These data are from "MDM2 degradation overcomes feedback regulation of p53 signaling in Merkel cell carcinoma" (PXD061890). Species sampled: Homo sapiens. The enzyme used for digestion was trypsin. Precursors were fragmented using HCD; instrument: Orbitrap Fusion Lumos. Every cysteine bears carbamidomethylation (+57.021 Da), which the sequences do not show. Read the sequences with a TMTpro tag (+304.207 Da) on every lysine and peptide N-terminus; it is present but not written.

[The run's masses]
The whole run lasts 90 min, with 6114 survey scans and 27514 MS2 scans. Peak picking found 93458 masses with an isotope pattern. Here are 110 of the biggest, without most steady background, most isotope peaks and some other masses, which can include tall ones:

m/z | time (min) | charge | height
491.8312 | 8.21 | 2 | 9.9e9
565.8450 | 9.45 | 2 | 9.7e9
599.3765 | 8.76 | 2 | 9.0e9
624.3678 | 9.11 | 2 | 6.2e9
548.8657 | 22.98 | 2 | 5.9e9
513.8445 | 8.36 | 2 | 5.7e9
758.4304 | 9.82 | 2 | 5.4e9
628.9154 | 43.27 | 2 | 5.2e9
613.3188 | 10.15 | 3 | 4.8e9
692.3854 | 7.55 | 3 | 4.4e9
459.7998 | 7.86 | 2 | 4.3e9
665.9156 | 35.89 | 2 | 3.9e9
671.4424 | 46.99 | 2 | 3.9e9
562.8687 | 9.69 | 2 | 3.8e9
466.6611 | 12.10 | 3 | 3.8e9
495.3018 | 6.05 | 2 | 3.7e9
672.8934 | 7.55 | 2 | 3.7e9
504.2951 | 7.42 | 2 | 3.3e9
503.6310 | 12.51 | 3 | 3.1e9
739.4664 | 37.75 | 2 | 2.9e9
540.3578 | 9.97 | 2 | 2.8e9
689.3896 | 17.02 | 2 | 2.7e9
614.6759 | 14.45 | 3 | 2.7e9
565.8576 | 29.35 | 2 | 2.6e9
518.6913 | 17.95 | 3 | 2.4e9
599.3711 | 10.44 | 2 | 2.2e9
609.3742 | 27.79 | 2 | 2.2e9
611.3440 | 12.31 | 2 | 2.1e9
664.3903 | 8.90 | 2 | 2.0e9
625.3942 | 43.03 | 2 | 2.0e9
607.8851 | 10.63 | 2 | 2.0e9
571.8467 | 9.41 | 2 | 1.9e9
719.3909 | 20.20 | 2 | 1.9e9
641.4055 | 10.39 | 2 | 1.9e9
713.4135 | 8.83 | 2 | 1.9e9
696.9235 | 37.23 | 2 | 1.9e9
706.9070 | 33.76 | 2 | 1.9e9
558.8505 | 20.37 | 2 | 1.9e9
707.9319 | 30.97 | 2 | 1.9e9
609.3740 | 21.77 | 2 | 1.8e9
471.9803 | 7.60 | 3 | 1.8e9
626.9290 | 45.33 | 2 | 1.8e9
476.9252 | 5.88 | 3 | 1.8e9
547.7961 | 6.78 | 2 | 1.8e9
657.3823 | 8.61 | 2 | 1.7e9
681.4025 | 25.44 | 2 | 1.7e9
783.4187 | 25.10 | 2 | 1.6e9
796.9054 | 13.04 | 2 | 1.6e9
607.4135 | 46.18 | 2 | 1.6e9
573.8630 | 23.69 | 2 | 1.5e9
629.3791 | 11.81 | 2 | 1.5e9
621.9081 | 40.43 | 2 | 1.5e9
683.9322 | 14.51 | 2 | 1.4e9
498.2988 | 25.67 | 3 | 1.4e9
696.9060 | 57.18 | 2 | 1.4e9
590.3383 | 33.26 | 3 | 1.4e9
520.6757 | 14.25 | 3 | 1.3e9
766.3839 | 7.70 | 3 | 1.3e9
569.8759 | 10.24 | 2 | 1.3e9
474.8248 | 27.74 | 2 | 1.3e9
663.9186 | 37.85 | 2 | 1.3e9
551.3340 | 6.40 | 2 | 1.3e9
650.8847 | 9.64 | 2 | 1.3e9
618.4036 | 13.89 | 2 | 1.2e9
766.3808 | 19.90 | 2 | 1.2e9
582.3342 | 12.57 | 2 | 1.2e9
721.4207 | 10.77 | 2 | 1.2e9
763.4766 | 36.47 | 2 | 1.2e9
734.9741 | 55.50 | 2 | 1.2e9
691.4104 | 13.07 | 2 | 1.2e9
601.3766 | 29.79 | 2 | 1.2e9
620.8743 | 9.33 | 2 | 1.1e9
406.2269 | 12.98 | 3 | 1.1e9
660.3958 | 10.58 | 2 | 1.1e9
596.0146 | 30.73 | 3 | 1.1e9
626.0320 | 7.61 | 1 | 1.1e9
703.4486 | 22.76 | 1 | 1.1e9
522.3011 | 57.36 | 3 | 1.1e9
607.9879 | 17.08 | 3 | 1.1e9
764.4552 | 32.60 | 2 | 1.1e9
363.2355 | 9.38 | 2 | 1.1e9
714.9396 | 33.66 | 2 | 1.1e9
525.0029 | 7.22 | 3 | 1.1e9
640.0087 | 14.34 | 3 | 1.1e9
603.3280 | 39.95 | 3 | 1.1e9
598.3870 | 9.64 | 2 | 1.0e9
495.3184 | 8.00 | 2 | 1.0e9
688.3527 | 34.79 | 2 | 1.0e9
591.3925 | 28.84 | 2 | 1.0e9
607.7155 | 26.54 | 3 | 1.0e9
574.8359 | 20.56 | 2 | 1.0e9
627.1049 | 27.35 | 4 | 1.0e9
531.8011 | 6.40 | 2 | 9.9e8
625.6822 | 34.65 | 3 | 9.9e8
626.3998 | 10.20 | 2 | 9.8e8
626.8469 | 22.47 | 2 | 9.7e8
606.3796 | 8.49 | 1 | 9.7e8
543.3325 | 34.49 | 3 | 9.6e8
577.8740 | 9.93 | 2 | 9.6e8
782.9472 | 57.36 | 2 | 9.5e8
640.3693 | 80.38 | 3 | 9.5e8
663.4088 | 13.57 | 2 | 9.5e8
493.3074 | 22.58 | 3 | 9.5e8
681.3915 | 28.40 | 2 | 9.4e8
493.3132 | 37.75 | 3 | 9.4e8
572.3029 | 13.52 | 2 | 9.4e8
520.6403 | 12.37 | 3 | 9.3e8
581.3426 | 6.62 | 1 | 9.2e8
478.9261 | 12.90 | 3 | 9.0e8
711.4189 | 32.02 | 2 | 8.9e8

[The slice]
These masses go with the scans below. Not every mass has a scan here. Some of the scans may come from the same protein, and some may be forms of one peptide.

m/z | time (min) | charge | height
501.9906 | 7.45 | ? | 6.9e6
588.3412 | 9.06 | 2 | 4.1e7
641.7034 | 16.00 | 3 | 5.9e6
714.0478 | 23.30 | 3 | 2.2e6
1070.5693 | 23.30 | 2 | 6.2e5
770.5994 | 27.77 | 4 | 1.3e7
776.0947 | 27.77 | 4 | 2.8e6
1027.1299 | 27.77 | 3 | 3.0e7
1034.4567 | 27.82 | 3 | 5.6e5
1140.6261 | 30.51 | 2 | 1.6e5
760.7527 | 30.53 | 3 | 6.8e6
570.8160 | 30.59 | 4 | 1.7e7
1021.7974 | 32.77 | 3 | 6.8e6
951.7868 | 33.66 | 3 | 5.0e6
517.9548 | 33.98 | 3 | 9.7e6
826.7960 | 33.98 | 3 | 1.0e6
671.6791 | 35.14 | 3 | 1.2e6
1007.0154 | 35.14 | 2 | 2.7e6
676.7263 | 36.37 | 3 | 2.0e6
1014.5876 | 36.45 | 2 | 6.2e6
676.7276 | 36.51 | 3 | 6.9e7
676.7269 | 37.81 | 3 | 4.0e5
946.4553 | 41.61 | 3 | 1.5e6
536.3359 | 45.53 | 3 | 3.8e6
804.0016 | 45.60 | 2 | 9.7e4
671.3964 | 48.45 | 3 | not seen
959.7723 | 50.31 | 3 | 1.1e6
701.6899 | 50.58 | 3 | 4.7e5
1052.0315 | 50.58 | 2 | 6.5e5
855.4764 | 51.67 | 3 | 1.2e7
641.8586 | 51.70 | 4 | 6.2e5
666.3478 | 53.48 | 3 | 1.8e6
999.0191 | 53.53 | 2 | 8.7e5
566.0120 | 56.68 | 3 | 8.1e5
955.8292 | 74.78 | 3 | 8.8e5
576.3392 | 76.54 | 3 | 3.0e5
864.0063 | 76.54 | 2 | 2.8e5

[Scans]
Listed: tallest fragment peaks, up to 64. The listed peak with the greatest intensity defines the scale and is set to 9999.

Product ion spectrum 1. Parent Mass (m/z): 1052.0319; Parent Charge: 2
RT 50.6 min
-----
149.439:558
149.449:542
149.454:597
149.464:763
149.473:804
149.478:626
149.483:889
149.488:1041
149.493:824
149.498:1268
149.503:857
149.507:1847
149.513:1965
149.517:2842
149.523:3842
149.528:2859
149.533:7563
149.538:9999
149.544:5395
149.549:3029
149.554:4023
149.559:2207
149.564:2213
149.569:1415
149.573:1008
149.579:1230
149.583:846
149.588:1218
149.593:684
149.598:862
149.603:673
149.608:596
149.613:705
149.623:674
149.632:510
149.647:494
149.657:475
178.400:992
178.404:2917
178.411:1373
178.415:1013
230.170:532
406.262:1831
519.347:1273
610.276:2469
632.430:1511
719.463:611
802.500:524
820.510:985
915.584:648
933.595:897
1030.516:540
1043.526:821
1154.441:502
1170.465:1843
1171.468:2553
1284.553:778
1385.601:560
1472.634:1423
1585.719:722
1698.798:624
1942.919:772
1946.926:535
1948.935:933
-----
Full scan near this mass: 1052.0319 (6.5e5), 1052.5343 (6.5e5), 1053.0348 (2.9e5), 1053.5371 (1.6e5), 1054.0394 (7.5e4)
Suggested sequence: TLLSTLPSCTDQCFR - highly likely
From: tRNA (32-2'-O)-methyltransferase regulator THADA (THADA, Q6YHU6)
Explained peaks: 1171.47 is y9 isotope, 610.28 is y4, 1170.47 is y9, 406.26 is b1, 632.43 is b3, 519.35 is b2, 820.51 is b5, 933.60 is b6, 1043.53 is prec-NH3 2+, 915.58 is b6-H2O, 719.46 is b4, 802.50 is b5-H2O

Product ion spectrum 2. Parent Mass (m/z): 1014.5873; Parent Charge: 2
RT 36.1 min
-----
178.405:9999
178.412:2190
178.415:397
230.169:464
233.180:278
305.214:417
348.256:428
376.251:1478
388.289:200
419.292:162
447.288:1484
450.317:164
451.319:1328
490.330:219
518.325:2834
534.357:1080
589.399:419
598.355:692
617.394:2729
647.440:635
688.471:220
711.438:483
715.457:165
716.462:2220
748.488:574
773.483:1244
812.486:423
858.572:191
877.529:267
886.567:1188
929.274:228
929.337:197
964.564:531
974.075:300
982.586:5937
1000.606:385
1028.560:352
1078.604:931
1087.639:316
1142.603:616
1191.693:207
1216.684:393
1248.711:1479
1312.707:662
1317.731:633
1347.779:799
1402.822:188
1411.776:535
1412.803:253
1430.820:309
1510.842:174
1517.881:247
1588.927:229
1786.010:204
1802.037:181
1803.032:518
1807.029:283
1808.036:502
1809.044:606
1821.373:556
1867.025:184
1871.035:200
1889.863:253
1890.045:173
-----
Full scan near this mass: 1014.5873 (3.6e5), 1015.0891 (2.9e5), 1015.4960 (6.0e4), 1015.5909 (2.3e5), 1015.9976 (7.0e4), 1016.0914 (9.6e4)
Suggested sequence: AAAVVGINSETIM(ox)K - almost certain
From: Bifunctional methylenetetrahydrofolate dehydrogenase/cyclohydrolase, mitochondrial (MTHFD2, P13995)
Explained peaks: 982.59 is prec-CH4SO 2+, 518.33 is b3, 617.39 is b4, 716.46 is b5, 447.29 is b2, 1248.71 is y9-CH4SO, 376.25 is b1, 451.32 is y1, 773.48 is b6, 886.57 is b7, 534.36 is y2-CH4SO, 1078.60 is y7-CH4SO, 1347.78 is y10-CH4SO, 598.36 is y2, 1312.71 is y9, 647.44 is y3-CH4SO, 1317.73 is b11, 1142.60 is y7, 748.49 is y4-CH4SO, 1411.78 is y10, 964.56 is y6-CH4SO, 711.44 is y3, 348.26 is a1, 812.49 is y4, 589.40 is a4, 305.21 is tag ion, 1216.68 is b10, 1000.61 is b8, 1028.56 is y6, 1087.64 is b9, 1430.82 is b12, 877.53 is y5-CH4SO, 1412.80 is b12-H2O, 1517.88 is y12-CH4SO, 1588.93 is y13-CH4SO, 688.47 is a5, 490.33 is a3, 1191.69 is y8-CH4SO, 858.57 is a7, 1402.82 is a12, 1510.84 is y11, 419.29 is a2

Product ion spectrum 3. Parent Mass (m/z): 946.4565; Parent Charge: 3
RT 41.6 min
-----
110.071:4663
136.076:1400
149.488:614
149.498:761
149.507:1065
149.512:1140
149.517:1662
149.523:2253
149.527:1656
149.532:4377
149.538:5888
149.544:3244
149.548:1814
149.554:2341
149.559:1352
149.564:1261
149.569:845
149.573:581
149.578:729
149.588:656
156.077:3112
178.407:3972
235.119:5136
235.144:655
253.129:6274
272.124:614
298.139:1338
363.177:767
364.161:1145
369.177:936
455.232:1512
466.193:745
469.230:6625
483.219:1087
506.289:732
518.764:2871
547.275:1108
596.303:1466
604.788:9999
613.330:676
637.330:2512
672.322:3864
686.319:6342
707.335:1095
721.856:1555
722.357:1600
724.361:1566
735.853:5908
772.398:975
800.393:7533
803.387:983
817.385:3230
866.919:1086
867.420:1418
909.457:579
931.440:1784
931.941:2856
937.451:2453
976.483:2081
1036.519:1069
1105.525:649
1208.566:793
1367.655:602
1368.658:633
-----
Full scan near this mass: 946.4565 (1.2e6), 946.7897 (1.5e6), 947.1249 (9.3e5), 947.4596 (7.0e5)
Suggested sequence: NSMYHVGDYVYVEPAEANLQPH - almost certain
From: Protein polybromo-1 (PBRM1, Q86U86)
Explained peaks: 604.79 is b8 2+, 800.39 is b4, 469.23 is b5 2+, 686.32 is b9 2+, 253.13 is y2, 735.85 is b10 2+, 235.12 is y2-H2O, 110.07 is immonium H, 817.39 is b11 2+, 156.08 is y1, 518.76 is b6 2+, 931.94 is b13 2+ isotope, 637.33 is b3, 937.45 is b5, 976.48 is y9, 931.44 is b13 2+, 596.30 is internal PAEANL, 867.42 is b12 2+ isotope, 136.08 is immonium Y, 298.14 is internal EPA, 364.16 is y3-NH3, 547.28 is b7 2+, 483.22 is internal PAEAN, 866.92 is b12 2+, 1036.52 is b6, 772.40 is a4, 369.18 is internal PAEA, 1208.57 is b8, 363.18 is y3-H2O, 506.29 is b2, 1105.53 is y10, 1368.66 is y12 isotope, 272.12 is internal VGD, 1367.66 is y12, 909.46 is a5

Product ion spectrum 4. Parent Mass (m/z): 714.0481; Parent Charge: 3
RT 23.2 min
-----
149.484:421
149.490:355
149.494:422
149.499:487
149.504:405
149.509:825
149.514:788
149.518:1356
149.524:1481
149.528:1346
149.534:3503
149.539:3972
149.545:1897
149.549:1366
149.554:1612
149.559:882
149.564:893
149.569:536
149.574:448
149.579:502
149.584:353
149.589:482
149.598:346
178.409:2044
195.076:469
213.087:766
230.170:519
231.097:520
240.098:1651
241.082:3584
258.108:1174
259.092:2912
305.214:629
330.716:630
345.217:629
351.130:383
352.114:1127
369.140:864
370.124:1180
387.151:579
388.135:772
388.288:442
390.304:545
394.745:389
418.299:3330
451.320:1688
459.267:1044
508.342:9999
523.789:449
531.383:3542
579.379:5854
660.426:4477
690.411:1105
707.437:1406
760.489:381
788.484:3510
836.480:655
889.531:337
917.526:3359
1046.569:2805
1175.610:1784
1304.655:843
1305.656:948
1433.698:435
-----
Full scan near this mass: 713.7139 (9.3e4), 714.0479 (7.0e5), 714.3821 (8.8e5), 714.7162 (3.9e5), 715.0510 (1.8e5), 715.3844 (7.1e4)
Suggested sequence: ILEQEEEEEQAGK - almost certain
From: Serrate RNA effector molecule homolog (SRRT, Q9BXP5)
Explained peaks: 508.34 is y2, 579.38 is y3, 660.43 is b3, 241.08 is internal EE-H2O, 531.38 is b2, 788.48 is b4, 917.53 is b5, 418.30 is b1, 259.09 is internal EE, 1046.57 is b6, 1175.61 is b7, 451.32 is y1, 240.10 is internal EQ-H2O, 707.44 is y4, 370.12 is internal EEE-H2O, 258.11 is internal EQ, 690.41 is y4-NH3, 1305.66 is b8 isotope, 369.14 is internal EQE-H2O, 1304.66 is b8, 388.14 is internal EEE, 836.48 is y5, 305.21 is tag ion, 387.15 is internal EQE, 390.30 is a1, 231.10 is internal EE-CO, 1433.70 is b9, 760.49 is a4, 889.53 is a5

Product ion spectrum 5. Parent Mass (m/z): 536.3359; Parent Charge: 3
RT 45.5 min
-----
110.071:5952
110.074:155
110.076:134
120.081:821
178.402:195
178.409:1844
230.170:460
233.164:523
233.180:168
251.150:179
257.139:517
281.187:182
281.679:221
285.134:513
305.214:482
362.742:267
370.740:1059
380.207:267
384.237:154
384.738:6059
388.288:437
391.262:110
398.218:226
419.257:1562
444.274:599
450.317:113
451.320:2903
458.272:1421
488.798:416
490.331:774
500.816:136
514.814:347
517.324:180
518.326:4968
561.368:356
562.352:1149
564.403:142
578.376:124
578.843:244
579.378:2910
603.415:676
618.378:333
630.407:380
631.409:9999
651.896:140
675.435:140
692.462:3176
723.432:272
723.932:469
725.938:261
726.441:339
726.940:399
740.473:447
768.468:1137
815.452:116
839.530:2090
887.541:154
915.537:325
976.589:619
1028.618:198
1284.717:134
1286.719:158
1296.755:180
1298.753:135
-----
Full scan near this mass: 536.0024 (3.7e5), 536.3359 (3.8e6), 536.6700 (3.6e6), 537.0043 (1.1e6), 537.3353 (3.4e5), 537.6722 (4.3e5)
Suggested sequence: NVLHFLQK - almost certain
From: tRNA (32-2'-O)-methyltransferase regulator THADA (THADA, Q6YHU6)
Explained peaks: 631.41 is b3, 384.74 is b4 2+, 110.07 is immonium H, 518.33 is b2, 692.46 is y3, 579.38 is y2, 451.32 is y1, 839.53 is y4, 419.26 is b1, 458.27 is b5 2+, 562.35 is y2-NH3, 768.47 is b4, 120.08 is immonium F, 490.33 is a2, 603.42 is a3, 976.59 is y5, 257.14 is internal HF-CO, 285.13 is internal HF, 305.21 is tag ion, 740.47 is a4, 488.80 is y5 2+, 561.37 is y2-H2O, 514.81 is b6 2+, 915.54 is b5, 578.84 is b7 2+, 398.22 is internal LHF, 281.68 is y2-NH3 2+, 1028.62 is b6, 251.15 is internal LH, 887.54 is a5, 675.44 is y3-NH3, 391.26 is a1

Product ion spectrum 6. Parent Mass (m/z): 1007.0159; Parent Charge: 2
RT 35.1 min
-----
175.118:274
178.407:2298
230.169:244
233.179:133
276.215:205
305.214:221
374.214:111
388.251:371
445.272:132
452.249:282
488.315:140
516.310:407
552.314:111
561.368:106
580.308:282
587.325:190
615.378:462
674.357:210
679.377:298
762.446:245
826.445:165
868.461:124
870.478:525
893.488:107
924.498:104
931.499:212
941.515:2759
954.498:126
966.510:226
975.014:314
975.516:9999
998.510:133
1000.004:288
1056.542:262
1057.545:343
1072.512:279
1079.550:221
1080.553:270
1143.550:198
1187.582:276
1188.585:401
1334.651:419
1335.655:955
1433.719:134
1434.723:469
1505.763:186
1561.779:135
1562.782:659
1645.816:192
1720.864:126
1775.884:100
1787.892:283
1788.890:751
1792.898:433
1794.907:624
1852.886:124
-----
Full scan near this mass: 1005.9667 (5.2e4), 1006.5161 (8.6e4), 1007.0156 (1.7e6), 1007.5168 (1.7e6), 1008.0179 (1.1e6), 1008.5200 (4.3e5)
Suggested sequence: M(ox)GAVFMDAPVSGGVGAAR - almost certain
From: 3-hydroxyisobutyrate dehydrogenase, mitochondrial (HIBADH, P31937)
Explained peaks: 941.52 is y11, 870.48 is y10, 615.38 is b4-CH4SO, 1334.65 is y14, 516.31 is b3-CH4SO, 1188.59 is y13 isotope, 1057.55 is y12 isotope, 975.01 is prec-CH4SO 2+, 679.38 is b4, 580.31 is b3, 452.25 is b1, 1072.51 is b7, 1187.58 is y13, 175.12 is y1, 1080.55 is b8-CH4SO isotope, 1056.54 is y12, 762.45 is b5-CH4SO, 305.21 is tag ion, 1079.55 is b8-CH4SO, 674.36 is y8, 1143.55 is b8, 587.33 is y7, 826.45 is b5, 1561.78 is y17, 1433.72 is y15, 445.27 is b2-CH4SO, 374.21 is y4, 552.31 is a3, 893.49 is b6-CH4SO

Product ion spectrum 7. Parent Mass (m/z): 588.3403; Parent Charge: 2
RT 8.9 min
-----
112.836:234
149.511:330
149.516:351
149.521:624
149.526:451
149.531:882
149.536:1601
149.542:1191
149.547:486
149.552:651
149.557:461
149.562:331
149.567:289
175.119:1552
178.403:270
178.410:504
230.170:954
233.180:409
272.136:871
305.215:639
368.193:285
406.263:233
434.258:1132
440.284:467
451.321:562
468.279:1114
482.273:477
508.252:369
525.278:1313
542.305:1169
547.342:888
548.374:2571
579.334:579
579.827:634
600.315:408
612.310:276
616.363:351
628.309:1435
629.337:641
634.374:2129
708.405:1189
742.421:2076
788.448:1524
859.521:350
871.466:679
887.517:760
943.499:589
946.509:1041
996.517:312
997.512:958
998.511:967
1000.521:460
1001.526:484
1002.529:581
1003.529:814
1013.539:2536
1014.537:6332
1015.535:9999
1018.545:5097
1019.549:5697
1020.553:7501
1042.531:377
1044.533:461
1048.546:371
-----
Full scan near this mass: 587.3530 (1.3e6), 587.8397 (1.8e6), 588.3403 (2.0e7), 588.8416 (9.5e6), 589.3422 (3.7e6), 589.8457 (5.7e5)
Suggested sequence: ELSPGVNR - almost certain
From: Serrate RNA effector molecule homolog (SRRT, Q9BXP5)
Explained peaks: 634.37 is b3, 742.42 is y7, 175.12 is y1, 788.45 is b5, 525.28 is y5-NH3, 542.31 is y5, 434.26 is b1, 547.34 is b2, 272.14 is y2-NH3, 887.52 is b6, 629.34 is y6, 305.22 is tag ion, 579.83 is prec-NH3 2+, 579.33 is prec-H2O 2+, 616.36 is b3-H2O, 859.52 is a6, 612.31 is y6-NH3, 406.26 is a1

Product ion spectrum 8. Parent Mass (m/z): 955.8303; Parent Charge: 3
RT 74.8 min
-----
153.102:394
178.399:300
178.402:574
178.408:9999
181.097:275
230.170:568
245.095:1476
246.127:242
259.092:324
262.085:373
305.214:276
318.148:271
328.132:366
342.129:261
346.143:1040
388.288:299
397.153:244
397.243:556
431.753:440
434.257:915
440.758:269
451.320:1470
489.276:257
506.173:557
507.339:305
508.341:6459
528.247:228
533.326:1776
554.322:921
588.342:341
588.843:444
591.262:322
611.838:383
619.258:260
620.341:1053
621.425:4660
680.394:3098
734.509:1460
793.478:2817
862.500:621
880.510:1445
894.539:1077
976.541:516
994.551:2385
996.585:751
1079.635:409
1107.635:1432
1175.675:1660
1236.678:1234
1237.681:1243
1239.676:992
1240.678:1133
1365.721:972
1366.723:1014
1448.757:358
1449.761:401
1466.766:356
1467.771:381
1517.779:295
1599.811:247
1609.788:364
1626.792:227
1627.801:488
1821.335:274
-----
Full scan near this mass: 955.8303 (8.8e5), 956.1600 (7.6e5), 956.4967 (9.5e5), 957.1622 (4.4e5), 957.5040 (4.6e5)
Suggested sequence: EVFLSNLEETCPM(ox)TCILGK - almost certain
From: Protein polybromo-1 (PBRM1, Q86U86)
Explained peaks: 508.34 is y2, 621.43 is y3, 680.39 is b3, 793.48 is b4, 994.55 is b6, 533.33 is b2, 1175.68 is y8-CH4SO, 245.10 is internal PM(ox), 451.32 is y1, 734.51 is y4, 880.51 is b5, 1107.64 is b7, 1237.68 is b8 isotope, 1236.68 is b8, 1240.68 is y8 isotope, 894.54 is y5, 620.34 is y8 2+, 346.14 is internal PM(ox)T, 1366.72 is b9 isotope, 1239.68 is y8, 1365.72 is b9, 434.26 is b1, 862.50 is b5-H2O, 506.17 is internal TCPM(ox), 976.54 is b6-H2O, 588.84 is y8-CH4SO 2+ isotope, 1079.64 is a7, 1449.76 is b10-H2O isotope, 1467.77 is b10 isotope, 262.09 is internal TC, 328.13 is internal PM(ox)T-H2O, 1448.76 is b10-H2O, 1466.77 is b10, 588.34 is y8-CH4SO 2+, 259.09 is internal EE, 305.21 is tag ion, 619.26 is internal PM(ox)TCI, 1626.79 is b11

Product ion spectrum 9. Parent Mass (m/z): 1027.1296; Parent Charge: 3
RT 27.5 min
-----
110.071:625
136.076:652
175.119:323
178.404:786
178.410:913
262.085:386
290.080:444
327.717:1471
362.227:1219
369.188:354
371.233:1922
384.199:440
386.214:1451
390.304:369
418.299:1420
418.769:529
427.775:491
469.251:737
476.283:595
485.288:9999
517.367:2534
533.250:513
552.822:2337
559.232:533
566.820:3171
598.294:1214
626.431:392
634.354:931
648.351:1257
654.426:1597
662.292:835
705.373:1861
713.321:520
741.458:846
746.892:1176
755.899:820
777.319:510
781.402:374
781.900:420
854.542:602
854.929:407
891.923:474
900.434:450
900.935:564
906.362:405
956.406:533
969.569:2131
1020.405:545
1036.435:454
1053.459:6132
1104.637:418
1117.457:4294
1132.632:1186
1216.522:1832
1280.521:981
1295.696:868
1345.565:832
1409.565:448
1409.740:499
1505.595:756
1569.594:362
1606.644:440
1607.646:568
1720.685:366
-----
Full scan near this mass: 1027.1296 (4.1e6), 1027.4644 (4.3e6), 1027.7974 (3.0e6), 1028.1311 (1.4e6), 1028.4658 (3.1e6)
Suggested sequence: IVHSLDYYNTCEYPNEDEM(ox)PNR - almost certain
From: Serrate RNA effector molecule homolog (SRRT, Q9BXP5)
Explained peaks: 485.29 is b6 2+, 1053.46 is y9-CH4SO, 1117.46 is y9, 566.82 is b7 2+, 517.37 is b2, 969.57 is b6, 371.23 is b4 2+, 705.37 is b9 2+, 1216.52 is y10-CH4SO, 654.43 is b3, 327.72 is b3 2+, 386.21 is y3, 418.30 is b1, 648.35 is b8 2+, 362.23 is b4-H2O 2+, 598.29 is y5-CH4SO, 1132.63 is b7, 746.89 is b10-H2O 2+, 1280.52 is y10, 1295.70 is b8, 741.46 is b4, 662.29 is y5, 1345.57 is y11-CH4SO, 755.90 is b10 2+, 1505.60 is y12-CH4SO, 469.25 is y4-CH4SO, 136.08 is immonium Y, 110.07 is immonium H, 854.54 is b5, 476.28 is b6-H2O 2+, 1607.65 is y13-CH4SO isotope, 900.94 is b12 2+ isotope, 1020.41 is y8, 559.23 is y9 2+, 956.41 is y8-CH4SO, 418.77 is b5-H2O 2+, 713.32 is y6-CH4SO, 533.25 is y4, 777.32 is y6, 1409.74 is b9, 427.78 is b5 2+, 891.92 is b12-NH3 2+, 900.43 is b12 2+, 1409.57 is y11, 290.08 is internal CE, 1606.64 is y13-CH4SO, 1104.64 is a7, 906.36 is y7, 626.43 is a3, 262.09 is internal TC, 390.30 is a1, 1720.69 is y14-CH4SO, 1569.59 is y12, 369.19 is y3-NH3, 175.12 is y1

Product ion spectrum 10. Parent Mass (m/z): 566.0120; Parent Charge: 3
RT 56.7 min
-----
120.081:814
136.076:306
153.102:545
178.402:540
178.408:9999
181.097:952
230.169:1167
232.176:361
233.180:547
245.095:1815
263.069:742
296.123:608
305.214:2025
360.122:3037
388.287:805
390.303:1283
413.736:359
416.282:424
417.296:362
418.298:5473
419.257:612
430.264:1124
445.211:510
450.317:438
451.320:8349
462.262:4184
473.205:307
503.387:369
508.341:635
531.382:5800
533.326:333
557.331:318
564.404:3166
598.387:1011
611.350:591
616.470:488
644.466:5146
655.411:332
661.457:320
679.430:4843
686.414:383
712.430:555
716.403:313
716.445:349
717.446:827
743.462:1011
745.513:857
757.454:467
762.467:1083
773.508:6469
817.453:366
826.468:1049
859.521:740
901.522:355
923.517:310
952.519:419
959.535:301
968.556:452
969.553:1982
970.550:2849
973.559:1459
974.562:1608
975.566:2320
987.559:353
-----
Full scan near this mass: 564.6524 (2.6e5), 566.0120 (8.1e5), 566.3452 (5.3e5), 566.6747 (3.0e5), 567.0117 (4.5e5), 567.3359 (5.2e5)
Suggested sequence: IILEPM(ox)DLK - almost certain
From: Protein polybromo-1 (PBRM1, Q86U86)
Explained peaks: 451.32 is y1, 773.51 is b4, 531.38 is b2, 418.30 is b1, 644.47 is b3, 679.43 is y3, 462.26 is y5 2+, 564.40 is y2, 360.12 is internal PM(ox)D, 305.21 is tag ion, 245.10 is internal PM(ox), 390.30 is a1, 430.26 is y5-CH4SO 2+, 762.47 is y4-CH4SO, 826.47 is y4, 745.51 is a4, 263.07 is internal M(ox)D, 859.52 is y5-CH4SO, 616.47 is a3, 503.39 is a2, 413.74 is y4 2+, 923.52 is y5, 473.21 is internal PM(ox)DL

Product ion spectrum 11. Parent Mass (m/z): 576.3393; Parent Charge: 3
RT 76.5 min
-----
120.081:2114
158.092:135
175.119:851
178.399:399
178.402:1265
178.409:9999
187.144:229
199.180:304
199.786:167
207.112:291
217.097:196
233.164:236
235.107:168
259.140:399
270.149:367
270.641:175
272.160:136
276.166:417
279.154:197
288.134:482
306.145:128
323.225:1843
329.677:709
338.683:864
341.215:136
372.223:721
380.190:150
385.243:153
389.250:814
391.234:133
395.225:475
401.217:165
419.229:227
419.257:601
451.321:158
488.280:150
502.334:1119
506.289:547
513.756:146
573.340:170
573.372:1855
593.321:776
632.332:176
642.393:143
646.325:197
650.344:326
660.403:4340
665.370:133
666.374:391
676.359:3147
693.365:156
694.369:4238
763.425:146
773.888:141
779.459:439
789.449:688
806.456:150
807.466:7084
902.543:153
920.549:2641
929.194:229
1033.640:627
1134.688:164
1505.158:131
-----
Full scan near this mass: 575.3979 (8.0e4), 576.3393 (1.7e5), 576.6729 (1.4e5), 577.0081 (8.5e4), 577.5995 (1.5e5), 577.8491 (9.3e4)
Suggested sequence: NSSTLLFSALITR - almost certain
From: tRNA (32-2'-O)-methyltransferase regulator THADA (THADA, Q6YHU6)
Explained peaks: 660.40 is y6, 694.37 is b4, 676.36 is b4-H2O, 120.08 is immonium F, 573.37 is y5, 502.33 is y4, 175.12 is y1, 389.25 is y3, 593.32 is b3, 372.22 is y3-NH3, 789.45 is b5-H2O, 1033.64 is y9, 419.26 is b1, 506.29 is b2, 288.13 is internal FSA-H2O, 276.17 is y2, 259.14 is y2-NH3, 666.37 is a4, 207.11 is internal FS-CO, 419.23 is internal LFSA, 217.10 is internal FS-H2O, 235.11 is internal FS, 1134.69 is y10, 385.24 is internal SALI, 488.28 is b2-H2O, 642.39 is y6-H2O, 272.16 is internal SAL, 158.09 is y1-NH3, 306.15 is internal FSA

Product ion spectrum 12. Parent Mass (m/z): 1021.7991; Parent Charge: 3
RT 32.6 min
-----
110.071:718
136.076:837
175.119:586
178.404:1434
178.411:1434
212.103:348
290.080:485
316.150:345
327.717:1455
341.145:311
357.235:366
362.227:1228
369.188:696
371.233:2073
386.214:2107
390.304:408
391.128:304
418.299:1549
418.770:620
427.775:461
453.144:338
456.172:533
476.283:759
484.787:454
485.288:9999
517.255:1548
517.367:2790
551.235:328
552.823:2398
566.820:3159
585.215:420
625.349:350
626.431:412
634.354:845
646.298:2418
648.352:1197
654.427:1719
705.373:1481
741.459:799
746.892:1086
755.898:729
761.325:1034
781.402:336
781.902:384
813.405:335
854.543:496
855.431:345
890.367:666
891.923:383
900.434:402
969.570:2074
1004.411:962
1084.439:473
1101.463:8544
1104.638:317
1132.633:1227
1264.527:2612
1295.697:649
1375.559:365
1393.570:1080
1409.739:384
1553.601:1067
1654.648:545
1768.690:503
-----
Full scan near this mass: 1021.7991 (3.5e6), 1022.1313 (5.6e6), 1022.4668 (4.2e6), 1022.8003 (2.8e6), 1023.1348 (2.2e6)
Against scan 9, this peptide measures about 15.99 Da lighter. Shared peaks include scan 9's b8, b8 2+, b9, b9 2+, b10 2+, b12 2+, y1 and y3. Shifted by that mass: that scan's y4 to 517.26, y5 to 646.30, y6 to 761.33, y7 to 890.37, y8 to 1004.41.
Suggested sequence: IVHSLDYYNTCEYPNEDEMPNR - almost certain
From: Serrate RNA effector molecule homolog (SRRT, Q9BXP5)
Explained peaks: 485.29 is b6 2+, 1101.46 is y9, 566.82 is b7 2+, 517.37 is b2, 1264.53 is y10, 646.30 is y5, 386.21 is y3, 969.57 is b6, 371.23 is b4 2+, 654.43 is b3, 418.30 is b1, 517.26 is y4, 705.37 is b9 2+, 327.72 is b3 2+, 362.23 is b4-H2O 2+, 1132.63 is b7, 648.35 is b8 2+, 746.89 is b10-H2O 2+, 1393.57 is y11, 1553.60 is y12, 761.33 is y6, 1004.41 is y8, 136.08 is immonium Y, 741.46 is b4, 476.28 is b6-H2O 2+, 755.90 is b10 2+, 110.07 is immonium H, 369.19 is y3-NH3, 890.37 is y7, 1295.70 is b8, 418.77 is b5-H2O 2+, 175.12 is y1, 1654.65 is y13, 456.17 is internal PNED, 1768.69 is y14, 854.54 is b5, 290.08 is internal CE, 1084.44 is y9-NH3, 427.78 is b5 2+, 585.22 is internal PNEDE, 626.43 is a3, 390.30 is a1, 900.43 is b12 2+, 1409.74 is b9, 891.92 is b12-NH3 2+, 1375.56 is y11-H2O, 212.10 is internal PN, 316.15 is internal SLD, 453.14 is internal CEY, 551.24 is y9 2+, 1104.64 is a7, 341.15 is internal PNE, 391.13 is internal TCE

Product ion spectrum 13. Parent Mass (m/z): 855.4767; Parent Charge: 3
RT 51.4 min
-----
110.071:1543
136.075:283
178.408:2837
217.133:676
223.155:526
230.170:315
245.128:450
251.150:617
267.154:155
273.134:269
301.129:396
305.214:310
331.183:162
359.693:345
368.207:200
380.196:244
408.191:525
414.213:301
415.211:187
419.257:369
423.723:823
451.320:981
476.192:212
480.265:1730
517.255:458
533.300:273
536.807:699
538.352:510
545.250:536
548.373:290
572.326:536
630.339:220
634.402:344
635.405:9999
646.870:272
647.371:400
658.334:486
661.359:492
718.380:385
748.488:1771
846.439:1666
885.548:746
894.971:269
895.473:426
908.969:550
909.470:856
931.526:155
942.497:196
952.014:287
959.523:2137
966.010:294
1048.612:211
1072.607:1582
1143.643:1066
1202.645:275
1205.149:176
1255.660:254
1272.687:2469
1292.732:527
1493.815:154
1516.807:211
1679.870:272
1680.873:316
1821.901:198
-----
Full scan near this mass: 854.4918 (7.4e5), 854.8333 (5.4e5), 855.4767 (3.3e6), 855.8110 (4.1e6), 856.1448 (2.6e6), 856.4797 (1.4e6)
Suggested sequence: NNQGQLIAEPFYHLPSK - almost certain
From: Protein polybromo-1 (PBRM1, Q86U86)
Explained peaks: 635.41 is y3, 1272.69 is b9, 959.52 is b6, 748.49 is y4, 846.44 is b5, 1072.61 is b7, 110.07 is immonium H, 1143.64 is b8, 451.32 is y1, 909.47 is b13 2+ isotope, 885.55 is y5, 217.13 is internal PF-CO, 251.15 is internal HL, 908.97 is b13 2+, 545.25 is internal PFYH, 1292.73 is y8, 223.16 is internal HL-CO, 408.19 is internal PFY, 538.35 is y2, 661.36 is b3, 658.33 is internal PFYHL, 245.13 is internal PF, 647.37 is y8 2+ isotope, 301.13 is internal YH, 718.38 is b4, 419.26 is b1, 1680.87 is b12 isotope, 305.21 is tag ion, 414.21 is internal YHL, 136.08 is immonium Y, 533.30 is b2, 646.87 is y8 2+, 1679.87 is b12, 273.13 is internal YH-CO, 1255.66 is b9-NH3, 1048.61 is y6, 1516.81 is b11, 942.50 is b6-NH3, 931.53 is a6

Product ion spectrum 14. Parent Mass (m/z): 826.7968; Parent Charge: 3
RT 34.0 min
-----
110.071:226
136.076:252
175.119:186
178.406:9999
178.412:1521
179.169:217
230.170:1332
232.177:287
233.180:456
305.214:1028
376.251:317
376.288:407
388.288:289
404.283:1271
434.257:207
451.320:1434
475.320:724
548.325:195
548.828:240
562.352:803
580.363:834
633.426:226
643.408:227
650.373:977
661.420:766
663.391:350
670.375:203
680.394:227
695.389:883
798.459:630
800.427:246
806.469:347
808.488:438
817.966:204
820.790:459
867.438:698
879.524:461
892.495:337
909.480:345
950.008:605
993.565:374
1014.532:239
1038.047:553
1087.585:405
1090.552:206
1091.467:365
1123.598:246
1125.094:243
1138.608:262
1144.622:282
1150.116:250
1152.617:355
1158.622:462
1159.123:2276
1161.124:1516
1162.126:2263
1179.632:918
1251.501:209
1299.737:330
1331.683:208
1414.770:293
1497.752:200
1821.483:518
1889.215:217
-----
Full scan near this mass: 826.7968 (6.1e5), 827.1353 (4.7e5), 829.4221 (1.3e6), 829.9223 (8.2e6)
Suggested sequence: VASVFANADKGDDEK - almost certain
From: Protein polybromo-1 (PBRM1, Q86U86)
Explained peaks: 451.32 is y1, 404.28 is b1, 305.21 is tag ion, 650.37 is y6 2+, 1179.63 is b9, 695.39 is y3, 580.36 is y2, 562.35 is b3, 661.42 is b4, 475.32 is b2, 867.44 is y5, 950.01 is b13 2+, 1038.05 is y14 2+, 879.52 is b6, 820.79 is prec-H2O 3+, 808.49 is b5, 376.29 is a1, 993.57 is b7, 806.47 is b10 2+, 909.48 is y11 2+, 892.50 is b12 2+, 1299.74 is y6, 1414.77 is y7, 800.43 is y9 2+, 1014.53 is b14 2+, 643.41 is b4-H2O, 633.43 is a4

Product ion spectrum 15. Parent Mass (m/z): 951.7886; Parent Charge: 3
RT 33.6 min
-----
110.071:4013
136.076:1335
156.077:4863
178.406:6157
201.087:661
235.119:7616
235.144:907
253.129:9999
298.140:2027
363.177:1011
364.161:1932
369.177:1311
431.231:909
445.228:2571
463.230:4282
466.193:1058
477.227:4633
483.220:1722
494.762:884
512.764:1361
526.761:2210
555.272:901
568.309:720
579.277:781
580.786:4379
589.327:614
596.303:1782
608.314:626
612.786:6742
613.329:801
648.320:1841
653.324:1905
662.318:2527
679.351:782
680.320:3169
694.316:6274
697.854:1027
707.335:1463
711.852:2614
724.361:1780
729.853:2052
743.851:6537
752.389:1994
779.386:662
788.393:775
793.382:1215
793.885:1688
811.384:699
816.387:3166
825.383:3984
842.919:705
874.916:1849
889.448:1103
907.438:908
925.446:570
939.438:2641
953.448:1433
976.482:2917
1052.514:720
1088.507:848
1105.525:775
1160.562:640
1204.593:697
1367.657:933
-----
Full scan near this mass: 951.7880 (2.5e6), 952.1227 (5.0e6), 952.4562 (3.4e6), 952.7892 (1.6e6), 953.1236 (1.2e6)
Relative to scan 3, the neutral mass is about 16.00 Da heavier. The peaks in common include that scan's y1, y2, y9, y10 and y12. Shifted by that mass, divided by the ion's charge: scan 3's b3 to 653.32, b4 to 816.39, b5 to 953.45, b5 2+ to 477.23, b6 to 1052.51.
Suggested sequence: NSM(ox)YHVGDYVYVEPAEANLQPH - almost certain
From: Protein polybromo-1 (PBRM1, Q86U86)
Explained peaks: 253.13 is y2, 235.12 is y2-H2O, 612.79 is b8 2+, 743.85 is b10 2+, 694.32 is b9 2+, 156.08 is y1, 477.23 is b5 2+, 110.07 is immonium H, 825.38 is b11 2+, 816.39 is b4, 976.48 is y9, 939.44 is b13 2+, 662.32 is y6-NH3, 526.76 is b6 2+, 298.14 is internal EPA, 752.39 is b4-CH4SO, 364.16 is y3-NH3, 653.32 is b3, 874.92 is b12 2+, 596.30 is internal PAEANL, 483.22 is internal PAEAN, 953.45 is b5, 136.08 is immonium Y, 369.18 is internal PAEA, 889.45 is b5-CH4SO, 363.18 is y3-H2O, 1367.66 is y12, 555.27 is b7 2+, 1088.51 is y10-NH3, 679.35 is y6, 788.39 is a4, 1105.53 is y10, 1052.51 is b6, 1204.59 is y11, 201.09 is internal AE, 1160.56 is b8-CH4SO, 608.31 is y5, 589.33 is b3-CH4SO, 925.45 is a5

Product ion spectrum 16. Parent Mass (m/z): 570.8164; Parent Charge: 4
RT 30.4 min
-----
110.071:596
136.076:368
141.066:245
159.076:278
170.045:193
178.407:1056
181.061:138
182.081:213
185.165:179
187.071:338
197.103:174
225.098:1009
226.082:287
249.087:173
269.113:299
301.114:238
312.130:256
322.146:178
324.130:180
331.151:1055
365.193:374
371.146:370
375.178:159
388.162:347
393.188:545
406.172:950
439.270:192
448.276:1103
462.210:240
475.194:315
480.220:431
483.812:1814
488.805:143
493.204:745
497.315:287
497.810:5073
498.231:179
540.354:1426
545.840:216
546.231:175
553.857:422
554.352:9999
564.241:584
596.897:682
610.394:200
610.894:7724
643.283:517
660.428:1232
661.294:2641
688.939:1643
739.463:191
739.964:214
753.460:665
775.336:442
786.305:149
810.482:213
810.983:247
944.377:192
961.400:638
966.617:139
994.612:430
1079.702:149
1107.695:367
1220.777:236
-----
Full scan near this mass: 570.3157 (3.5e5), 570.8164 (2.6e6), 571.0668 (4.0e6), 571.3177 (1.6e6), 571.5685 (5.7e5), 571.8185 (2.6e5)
Suggested sequence: RPHLSVILVGENPASHSY - almost certain
From: Bifunctional methylenetetrahydrofolate dehydrogenase/cyclohydrolase, mitochondrial (MTHFD2, P13995)
Explained peaks: 554.35 is b7 2+, 610.89 is b8 2+, 497.81 is b6 2+, 661.29 is y6, 688.94 is b10 2+, 540.35 is b2-H2O, 660.43 is b9 2+, 448.28 is b5 2+, 331.15 is y6 2+, 225.10 is internal SH, 406.17 is y3, 493.20 is y4, 753.46 is b11 2+, 961.40 is y9, 110.07 is immonium H, 564.24 is y5, 393.19 is internal PASH, 643.28 is y6-H2O, 775.34 is y7, 480.22 is internal PASHS, 994.61 is b6, 136.08 is immonium Y, 1107.70 is b7, 388.16 is y3-H2O, 187.07 is internal GE, 475.19 is y4-H2O, 269.11 is y2, 159.08 is internal AS, 312.13 is internal SHS, 810.98 is b12 2+ isotope, 141.07 is internal AS-H2O, 301.11 is internal GEN, 1220.78 is b8, 545.84 is b7-NH3 2+, 810.48 is b12 2+, 182.08 is y1, 944.38 is y9-NH3, 439.27 is b5-H2O 2+, 322.15 is y6-H2O 2+, 546.23 is y5-H2O, 197.10 is internal SH-CO, 1079.70 is a7, 488.81 is b6-H2O 2+, 966.62 is a6

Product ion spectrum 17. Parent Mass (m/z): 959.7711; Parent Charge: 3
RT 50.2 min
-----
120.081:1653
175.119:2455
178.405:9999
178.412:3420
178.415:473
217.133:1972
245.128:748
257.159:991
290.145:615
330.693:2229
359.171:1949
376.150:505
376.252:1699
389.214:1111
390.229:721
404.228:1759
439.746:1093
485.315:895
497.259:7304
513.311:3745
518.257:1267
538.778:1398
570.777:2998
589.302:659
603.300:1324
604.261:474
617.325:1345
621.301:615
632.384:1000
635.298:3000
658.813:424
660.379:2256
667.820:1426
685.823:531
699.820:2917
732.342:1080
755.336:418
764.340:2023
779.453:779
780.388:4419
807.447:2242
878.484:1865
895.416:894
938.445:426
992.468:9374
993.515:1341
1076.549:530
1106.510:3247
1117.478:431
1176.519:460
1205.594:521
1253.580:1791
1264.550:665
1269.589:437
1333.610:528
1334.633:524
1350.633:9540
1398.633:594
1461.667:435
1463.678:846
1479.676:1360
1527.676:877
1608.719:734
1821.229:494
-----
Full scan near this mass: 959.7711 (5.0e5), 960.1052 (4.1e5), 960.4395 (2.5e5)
Suggested sequence: AHFFADM(ox)EEEPFNPDYVEVDR - almost certain
From: Chromodomain-helicase-DNA-binding protein 9 (CHD9, Q3L8U1)
Explained peaks: 1350.63 is y11, 992.47 is y8, 497.26 is b6 2+, 780.39 is y6, 513.31 is b2, 1106.51 is y9, 635.30 is b8 2+, 570.78 is b7 2+, 699.82 is b9 2+, 175.12 is y1, 660.38 is b3, 807.45 is b4, 330.69 is b3 2+, 764.34 is b10 2+, 217.13 is internal PF-CO, 359.17 is internal PFN, 878.48 is b5, 1253.58 is y10, 404.23 is b4 2+, 376.25 is b1, 120.08 is immonium F, 1479.68 is y12, 617.33 is y5, 993.52 is b6, 518.26 is y4, 389.21 is y3, 439.75 is b5 2+, 632.38 is a3, 257.16 is b2 2+, 485.32 is a2, 895.42 is y7, 1527.68 is b10, 1463.68 is b10-CH4SO, 779.45 is a4, 245.13 is internal PF, 1608.72 is y13, 290.15 is y2, 1398.63 is b9, 1076.55 is b7-CH4SO, 1333.61 is y11-NH3, 1334.63 is b9-CH4SO, 1205.59 is b8-CH4SO, 376.15 is internal PDY, 604.26 is internal PDYVE, 1269.59 is b8, 1461.67 is y12-H2O, 755.34 is b10-H2O 2+

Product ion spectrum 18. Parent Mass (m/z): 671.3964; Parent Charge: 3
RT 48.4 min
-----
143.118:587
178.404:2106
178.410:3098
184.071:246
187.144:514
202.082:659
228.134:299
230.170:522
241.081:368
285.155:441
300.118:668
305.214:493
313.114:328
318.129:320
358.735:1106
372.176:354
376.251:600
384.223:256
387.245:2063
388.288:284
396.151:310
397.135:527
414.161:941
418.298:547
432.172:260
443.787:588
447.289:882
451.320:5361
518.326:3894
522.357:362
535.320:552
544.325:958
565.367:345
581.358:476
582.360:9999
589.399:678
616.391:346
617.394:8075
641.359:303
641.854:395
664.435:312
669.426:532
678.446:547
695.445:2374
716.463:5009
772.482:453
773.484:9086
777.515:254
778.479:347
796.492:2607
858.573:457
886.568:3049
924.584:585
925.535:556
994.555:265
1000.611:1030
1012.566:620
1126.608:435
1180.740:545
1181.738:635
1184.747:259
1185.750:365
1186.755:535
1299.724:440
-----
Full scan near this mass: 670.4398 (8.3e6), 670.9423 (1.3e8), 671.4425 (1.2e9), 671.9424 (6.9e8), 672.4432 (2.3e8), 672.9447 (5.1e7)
Relative to scan 2, this peptide measures about 15.99 Da lighter. The peaks in common include that scan's b2, b3, b4, b5, b6, b7, b8 and y1. Shifted by that mass: that scan's y2 to 582.36, y3 to 695.45, y4 to 796.49, y6 to 1012.57, y7 to 1126.61.
Suggested sequence: AAAVVGINSETIMK - almost certain
From: Bifunctional methylenetetrahydrofolate dehydrogenase/cyclohydrolase, mitochondrial (MTHFD2, P13995)
Explained peaks: 582.36 is y2, 773.48 is b6, 617.39 is b4, 451.32 is y1, 716.46 is b5, 518.33 is b3, 886.57 is b7, 796.49 is y4, 695.45 is y3, 1000.61 is b8, 447.29 is b2, 589.40 is a4, 300.12 is internal SET-H2O, 202.08 is internal NS, 1012.57 is y6, 376.25 is b1, 925.54 is y5, 305.21 is tag ion, 858.57 is a7, 285.16 is internal GIN, 1299.72 is b11-H2O, 1126.61 is y7, 778.48 is y4-H2O, 318.13 is internal SET, 228.13 is internal IN, 994.56 is y6-H2O, 432.17 is internal NSET, 384.22 is internal VGIN, 184.07 is internal NS-H2O

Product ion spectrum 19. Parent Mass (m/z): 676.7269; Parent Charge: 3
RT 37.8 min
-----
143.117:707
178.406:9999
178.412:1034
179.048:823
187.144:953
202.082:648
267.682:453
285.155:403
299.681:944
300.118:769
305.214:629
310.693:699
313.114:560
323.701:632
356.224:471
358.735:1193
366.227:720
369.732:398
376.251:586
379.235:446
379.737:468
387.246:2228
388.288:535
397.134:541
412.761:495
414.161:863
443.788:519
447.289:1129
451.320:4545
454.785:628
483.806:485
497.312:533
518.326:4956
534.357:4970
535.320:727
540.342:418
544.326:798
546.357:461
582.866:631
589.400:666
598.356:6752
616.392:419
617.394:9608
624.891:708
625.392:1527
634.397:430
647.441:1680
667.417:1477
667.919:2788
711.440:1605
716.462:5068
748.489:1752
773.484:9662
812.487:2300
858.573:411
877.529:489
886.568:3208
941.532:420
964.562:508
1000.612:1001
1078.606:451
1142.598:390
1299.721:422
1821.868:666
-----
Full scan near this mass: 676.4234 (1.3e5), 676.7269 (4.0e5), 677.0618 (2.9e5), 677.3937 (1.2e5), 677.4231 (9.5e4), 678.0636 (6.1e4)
The same neutral mass as scan 2, in a different charge state, but 2 min later. Shared peaks include that scan's b6, b7, b8, y1, y2, y3, y4 and y7.
Suggested sequence: AAAVVGINSETIM(ox)K - almost certain
From: Bifunctional methylenetetrahydrofolate dehydrogenase/cyclohydrolase, mitochondrial (MTHFD2, P13995)
Explained peaks: 773.48 is b6, 617.39 is b4, 598.36 is y2, 716.46 is b5, 534.36 is y2-CH4SO, 518.33 is b3, 451.32 is y1, 886.57 is b7, 812.49 is y4, 748.49 is y4-CH4SO, 647.44 is y3-CH4SO, 711.44 is y3, 447.29 is b2, 1000.61 is b8, 299.68 is y2 2+, 589.40 is a4, 202.08 is internal NS, 305.21 is tag ion, 376.25 is b1, 964.56 is y6-CH4SO, 877.53 is y5-CH4SO, 356.22 is y3 2+, 267.68 is y2-CH4SO 2+, 1078.61 is y7-CH4SO, 1299.72 is b11-H2O, 941.53 is y5, 858.57 is a7, 285.16 is internal GIN, 1142.60 is y7

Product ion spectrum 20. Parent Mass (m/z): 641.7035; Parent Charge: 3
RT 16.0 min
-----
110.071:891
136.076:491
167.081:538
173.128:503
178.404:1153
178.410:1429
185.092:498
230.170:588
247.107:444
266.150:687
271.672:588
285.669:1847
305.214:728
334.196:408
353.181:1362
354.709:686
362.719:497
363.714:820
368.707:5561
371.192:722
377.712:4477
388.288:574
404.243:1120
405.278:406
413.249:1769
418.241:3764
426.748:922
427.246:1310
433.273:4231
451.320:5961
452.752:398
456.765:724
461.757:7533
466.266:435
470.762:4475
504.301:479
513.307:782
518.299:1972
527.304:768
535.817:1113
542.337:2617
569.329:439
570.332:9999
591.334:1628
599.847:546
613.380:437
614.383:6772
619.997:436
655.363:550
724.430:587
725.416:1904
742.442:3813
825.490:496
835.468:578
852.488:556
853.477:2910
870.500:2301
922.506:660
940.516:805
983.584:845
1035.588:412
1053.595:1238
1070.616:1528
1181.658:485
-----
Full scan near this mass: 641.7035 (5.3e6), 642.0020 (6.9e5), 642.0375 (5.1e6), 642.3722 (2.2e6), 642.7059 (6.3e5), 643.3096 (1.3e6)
Suggested sequence: QHPSVSLQQYK - almost certain
From: tRNA (32-2'-O)-methyltransferase regulator THADA (THADA, Q6YHU6)
Explained peaks: 570.33 is b2, 461.76 is b6-H2O 2+, 614.38 is y2, 451.32 is y1, 368.71 is b4-H2O 2+, 377.71 is b4 2+, 470.76 is b6 2+, 433.27 is b1, 742.44 is y3, 418.24 is b5-H2O 2+, 542.34 is a2, 870.50 is y4, 518.30 is b7-H2O 2+, 725.42 is y3-NH3, 285.67 is b2 2+, 591.33 is b8 2+, 1070.62 is y6, 427.25 is b5 2+, 1053.60 is b7, 535.82 is y6 2+, 110.07 is immonium H, 983.58 is y5, 940.52 is b6, 527.30 is b7 2+, 305.21 is tag ion, 371.19 is internal PSVS, 922.51 is b6-H2O, 724.43 is y3-H2O, 835.47 is b5-H2O, 852.49 is y4-H2O, 655.36 is b9 2+, 167.08 is internal PS-H2O, 185.09 is internal PS, 136.08 is immonium Y, 1181.66 is b8, 1035.59 is b7-H2O, 334.20 is b3 2+, 405.28 is a1

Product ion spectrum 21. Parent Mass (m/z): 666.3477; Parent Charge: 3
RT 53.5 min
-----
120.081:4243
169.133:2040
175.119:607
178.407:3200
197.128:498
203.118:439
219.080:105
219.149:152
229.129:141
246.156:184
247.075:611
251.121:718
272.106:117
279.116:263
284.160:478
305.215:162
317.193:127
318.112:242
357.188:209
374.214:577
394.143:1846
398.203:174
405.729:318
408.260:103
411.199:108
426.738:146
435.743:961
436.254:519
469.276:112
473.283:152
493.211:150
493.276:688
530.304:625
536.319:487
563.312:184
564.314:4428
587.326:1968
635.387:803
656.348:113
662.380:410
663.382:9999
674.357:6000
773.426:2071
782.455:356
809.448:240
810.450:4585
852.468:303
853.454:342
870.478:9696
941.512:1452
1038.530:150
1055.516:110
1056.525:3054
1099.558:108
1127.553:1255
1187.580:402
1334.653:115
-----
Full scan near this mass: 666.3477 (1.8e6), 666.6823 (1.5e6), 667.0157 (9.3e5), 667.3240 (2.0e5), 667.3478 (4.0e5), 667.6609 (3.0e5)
Compared with scan 6, the neutral mass is about 16.00 Da lighter. Shared peaks include scan 6's y1, y4, y7, y8, y10, y11, y13 and y14. Moved by the same mass: scan 6's b1 to 436.25, b3 to 564.31, b4 to 663.38, b5 to 810.45, b7 to 1056.53.
Suggested sequence: MGAVFMDAPVSGGVGAAR - almost certain
From: 3-hydroxyisobutyrate dehydrogenase, mitochondrial (HIBADH, P31937)
Explained peaks: 663.38 is b4, 870.48 is y10, 674.36 is y8, 810.45 is b5, 564.31 is b3, 120.08 is immonium F, 1056.53 is b7, 773.43 is y9, 169.13 is internal PV-CO, 587.33 is y7, 394.14 is internal FMD, 941.51 is y11, 1127.55 is b8, 435.74 is y10 2+, 635.39 is a4, 251.12 is internal FM-CO, 493.28 is b2, 530.30 is y6, 247.08 is internal MD, 175.12 is y1, 374.21 is y4, 436.25 is b1, 197.13 is internal PV, 536.32 is a3, 284.16 is internal PVS, 1187.58 is y13, 782.46 is a5, 853.45 is y10-NH3, 852.47 is y10-H2O, 279.12 is internal FM, 318.11 is internal MDA, 357.19 is y4-NH3, 246.16 is y2, 398.20 is internal PVSGG, 305.22 is tag ion, 473.28 is y5, 1038.53 is y12-H2O, 493.21 is internal VFMD, 426.74 is y10-H2O 2+, 229.13 is y2-NH3, 317.19 is y3, 1334.65 is y14, 656.35 is y8-H2O, 1099.56 is a8, 219.08 is internal MD-CO, 408.26 is a1

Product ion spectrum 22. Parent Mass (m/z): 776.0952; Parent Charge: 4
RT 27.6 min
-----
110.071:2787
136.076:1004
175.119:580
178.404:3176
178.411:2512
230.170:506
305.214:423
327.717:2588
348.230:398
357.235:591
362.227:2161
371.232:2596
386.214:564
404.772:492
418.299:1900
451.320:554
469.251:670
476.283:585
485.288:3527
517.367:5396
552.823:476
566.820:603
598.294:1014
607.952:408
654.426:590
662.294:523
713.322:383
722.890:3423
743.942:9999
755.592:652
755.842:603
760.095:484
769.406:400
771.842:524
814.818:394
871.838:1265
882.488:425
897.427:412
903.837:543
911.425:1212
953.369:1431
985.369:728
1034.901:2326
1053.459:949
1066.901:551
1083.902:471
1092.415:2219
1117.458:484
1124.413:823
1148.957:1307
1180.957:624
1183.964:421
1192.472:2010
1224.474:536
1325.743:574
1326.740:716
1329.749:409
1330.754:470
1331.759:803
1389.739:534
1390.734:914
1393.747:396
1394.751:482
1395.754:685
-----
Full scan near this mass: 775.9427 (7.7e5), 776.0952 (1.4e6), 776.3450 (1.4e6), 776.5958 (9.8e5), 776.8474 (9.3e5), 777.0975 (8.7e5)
Compared with scan 9, this peptide measures about 21.98 Da heavier. Shared peaks include scan 9's b3 2+, b4 2+, b6 2+, b7 2+, y1, y3, y5 and y9. Moved by the same mass, divided by the ion's charge: scan 9's b12 2+ to 911.43.
Suggested sequence: IVHSLDYYNTCEYPNEDEM(ox)PNR + a sodium ion in place of a proton (+21.982 Da) (site open) - highly likely
From: Serrate RNA effector molecule homolog (SRRT, Q9BXP5)
Explained peaks: 517.37 is b2, 485.29 is b6 2+, 110.07 is immonium H, 371.23 is b4 2+, 327.72 is b3 2+, 1034.90 is y16-CH4SO 2+, 1092.42 is y17-CH4SO 2+, 362.23 is b4-H2O 2+, 1192.47 is y19-CH4SO 2+, 418.30 is b1, 953.37 is y15-CH4SO 2+, 1148.96 is y18-CH4SO 2+, 871.84 is y14-CH4SO 2+, 911.43 is b12 2+, 598.29 is y5-CH4SO, 136.08 is immonium Y, 1053.46 is y9-CH4SO, 1124.41 is y17 2+, 985.37 is y15 2+, 469.25 is y4-CH4SO, 1180.96 is y18 2+, 566.82 is b7 2+, 654.43 is b3, 476.28 is b6-H2O 2+, 175.12 is y1, 386.21 is y3, 1066.90 is y16 2+, 903.84 is y14 2+, 1224.47 is y19 2+, 771.84 is prec-NH3 4+, 662.29 is y5, 760.10 is prec-CH4SO 4+, 1117.46 is y9, 305.21 is tag ion, 713.32 is y6-CH4SO

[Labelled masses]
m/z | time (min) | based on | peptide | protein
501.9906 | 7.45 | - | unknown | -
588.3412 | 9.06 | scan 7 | ELSPGVNR | SRRT
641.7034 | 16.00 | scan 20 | QHPSVSLQQYK | THADA
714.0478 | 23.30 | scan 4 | ILEQEEEEEQAGK | SRRT
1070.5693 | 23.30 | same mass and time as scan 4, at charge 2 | ILEQEEEEEQAGK | SRRT
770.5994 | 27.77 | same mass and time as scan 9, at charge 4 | IVHSLDYYNTCEYPNEDEM(ox)PNR | SRRT
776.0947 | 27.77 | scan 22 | IVHSLDYYNTCEYPNEDEM(ox)PNR, carrying a sodium ion in place of a proton (+21.982 Da) at an undetermined site | SRRT
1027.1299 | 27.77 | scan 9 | IVHSLDYYNTCEYPNEDEM(ox)PNR | SRRT
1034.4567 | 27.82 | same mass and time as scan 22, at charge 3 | IVHSLDYYNTCEYPNEDEM(ox)PNR and a sodium ion in place of a proton (+21.982 Da), position not fixed by the fragments | SRRT
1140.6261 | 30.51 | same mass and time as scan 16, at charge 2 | RPHLSVILVGENPASHSY | MTHFD2
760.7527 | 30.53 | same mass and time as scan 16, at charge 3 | RPHLSVILVGENPASHSY | MTHFD2
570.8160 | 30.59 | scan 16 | RPHLSVILVGENPASHSY | MTHFD2
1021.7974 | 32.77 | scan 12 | IVHSLDYYNTCEYPNEDEMPNR | SRRT
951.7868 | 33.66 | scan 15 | NSM(ox)YHVGDYVYVEPAEANLQPH | PBRM1
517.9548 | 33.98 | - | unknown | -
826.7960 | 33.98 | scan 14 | VASVFANADKGDDEK | PBRM1
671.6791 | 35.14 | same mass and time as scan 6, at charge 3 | M(ox)GAVFMDAPVSGGVGAAR | HIBADH
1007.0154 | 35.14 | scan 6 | M(ox)GAVFMDAPVSGGVGAAR | HIBADH
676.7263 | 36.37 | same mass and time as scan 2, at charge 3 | AAAVVGINSETIM(ox)K | MTHFD2
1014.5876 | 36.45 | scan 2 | AAAVVGINSETIM(ox)K | MTHFD2
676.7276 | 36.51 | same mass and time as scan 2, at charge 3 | AAAVVGINSETIM(ox)K | MTHFD2
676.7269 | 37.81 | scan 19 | AAAVVGINSETIM(ox)K | MTHFD2
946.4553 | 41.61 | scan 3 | NSMYHVGDYVYVEPAEANLQPH | PBRM1
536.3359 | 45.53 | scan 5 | NVLHFLQK | THADA
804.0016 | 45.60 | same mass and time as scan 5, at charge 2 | NVLHFLQK | THADA
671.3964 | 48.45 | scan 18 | AAAVVGINSETIMK | MTHFD2
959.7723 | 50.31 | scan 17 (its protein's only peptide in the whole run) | AHFFADM(ox)EEEPFNPDYVEVDR | CHD9 (rests on one peptide)
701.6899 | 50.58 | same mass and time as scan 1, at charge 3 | TLLSTLPSCTDQCFR | THADA
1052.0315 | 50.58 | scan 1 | TLLSTLPSCTDQCFR | THADA
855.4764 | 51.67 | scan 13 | NNQGQLIAEPFYHLPSK | PBRM1
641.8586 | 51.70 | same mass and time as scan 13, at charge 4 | NNQGQLIAEPFYHLPSK | PBRM1
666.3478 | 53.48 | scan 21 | MGAVFMDAPVSGGVGAAR | HIBADH
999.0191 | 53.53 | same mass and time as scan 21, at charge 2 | MGAVFMDAPVSGGVGAAR | HIBADH
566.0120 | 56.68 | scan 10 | IILEPM(ox)DLK | PBRM1
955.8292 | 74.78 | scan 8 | EVFLSNLEETCPM(ox)TCILGK | PBRM1
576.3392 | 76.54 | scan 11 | NSSTLLFSALITR | THADA
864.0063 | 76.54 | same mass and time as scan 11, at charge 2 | NSSTLLFSALITR | THADA

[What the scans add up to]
- Scans 1, 5, 11 and 20: 4 peptides of tRNA (32-2'-O)-methyltransferase regulator THADA (THADA, Q6YHU6). These scans cover residues 161-168, 719-729, 1251-1263 and 1385-1399 of its 1953 residues.
- Scans 2, 16, 18 and 19: 2 peptides of Bifunctional methylenetetrahydrofolate dehydrogenase/cyclohydrolase, mitochondrial (MTHFD2, P13995). These scans cover residues 67-84 and 91-104 of its 350 residues.
- Scans 3, 8, 10, 13, 14 and 15: 5 peptides of Protein polybromo-1 (PBRM1, Q86U86). These scans cover residues 398-414, 561-569, 955-976, 1097-1111 and 1214-1232 of its 1689 residues.
- Scans 4, 7, 9, 12 and 22: 3 peptides of Serrate RNA effector molecule homolog (SRRT, Q9BXP5). These scans cover residues 267-279, 491-498 and 618-639 of its 876 residues.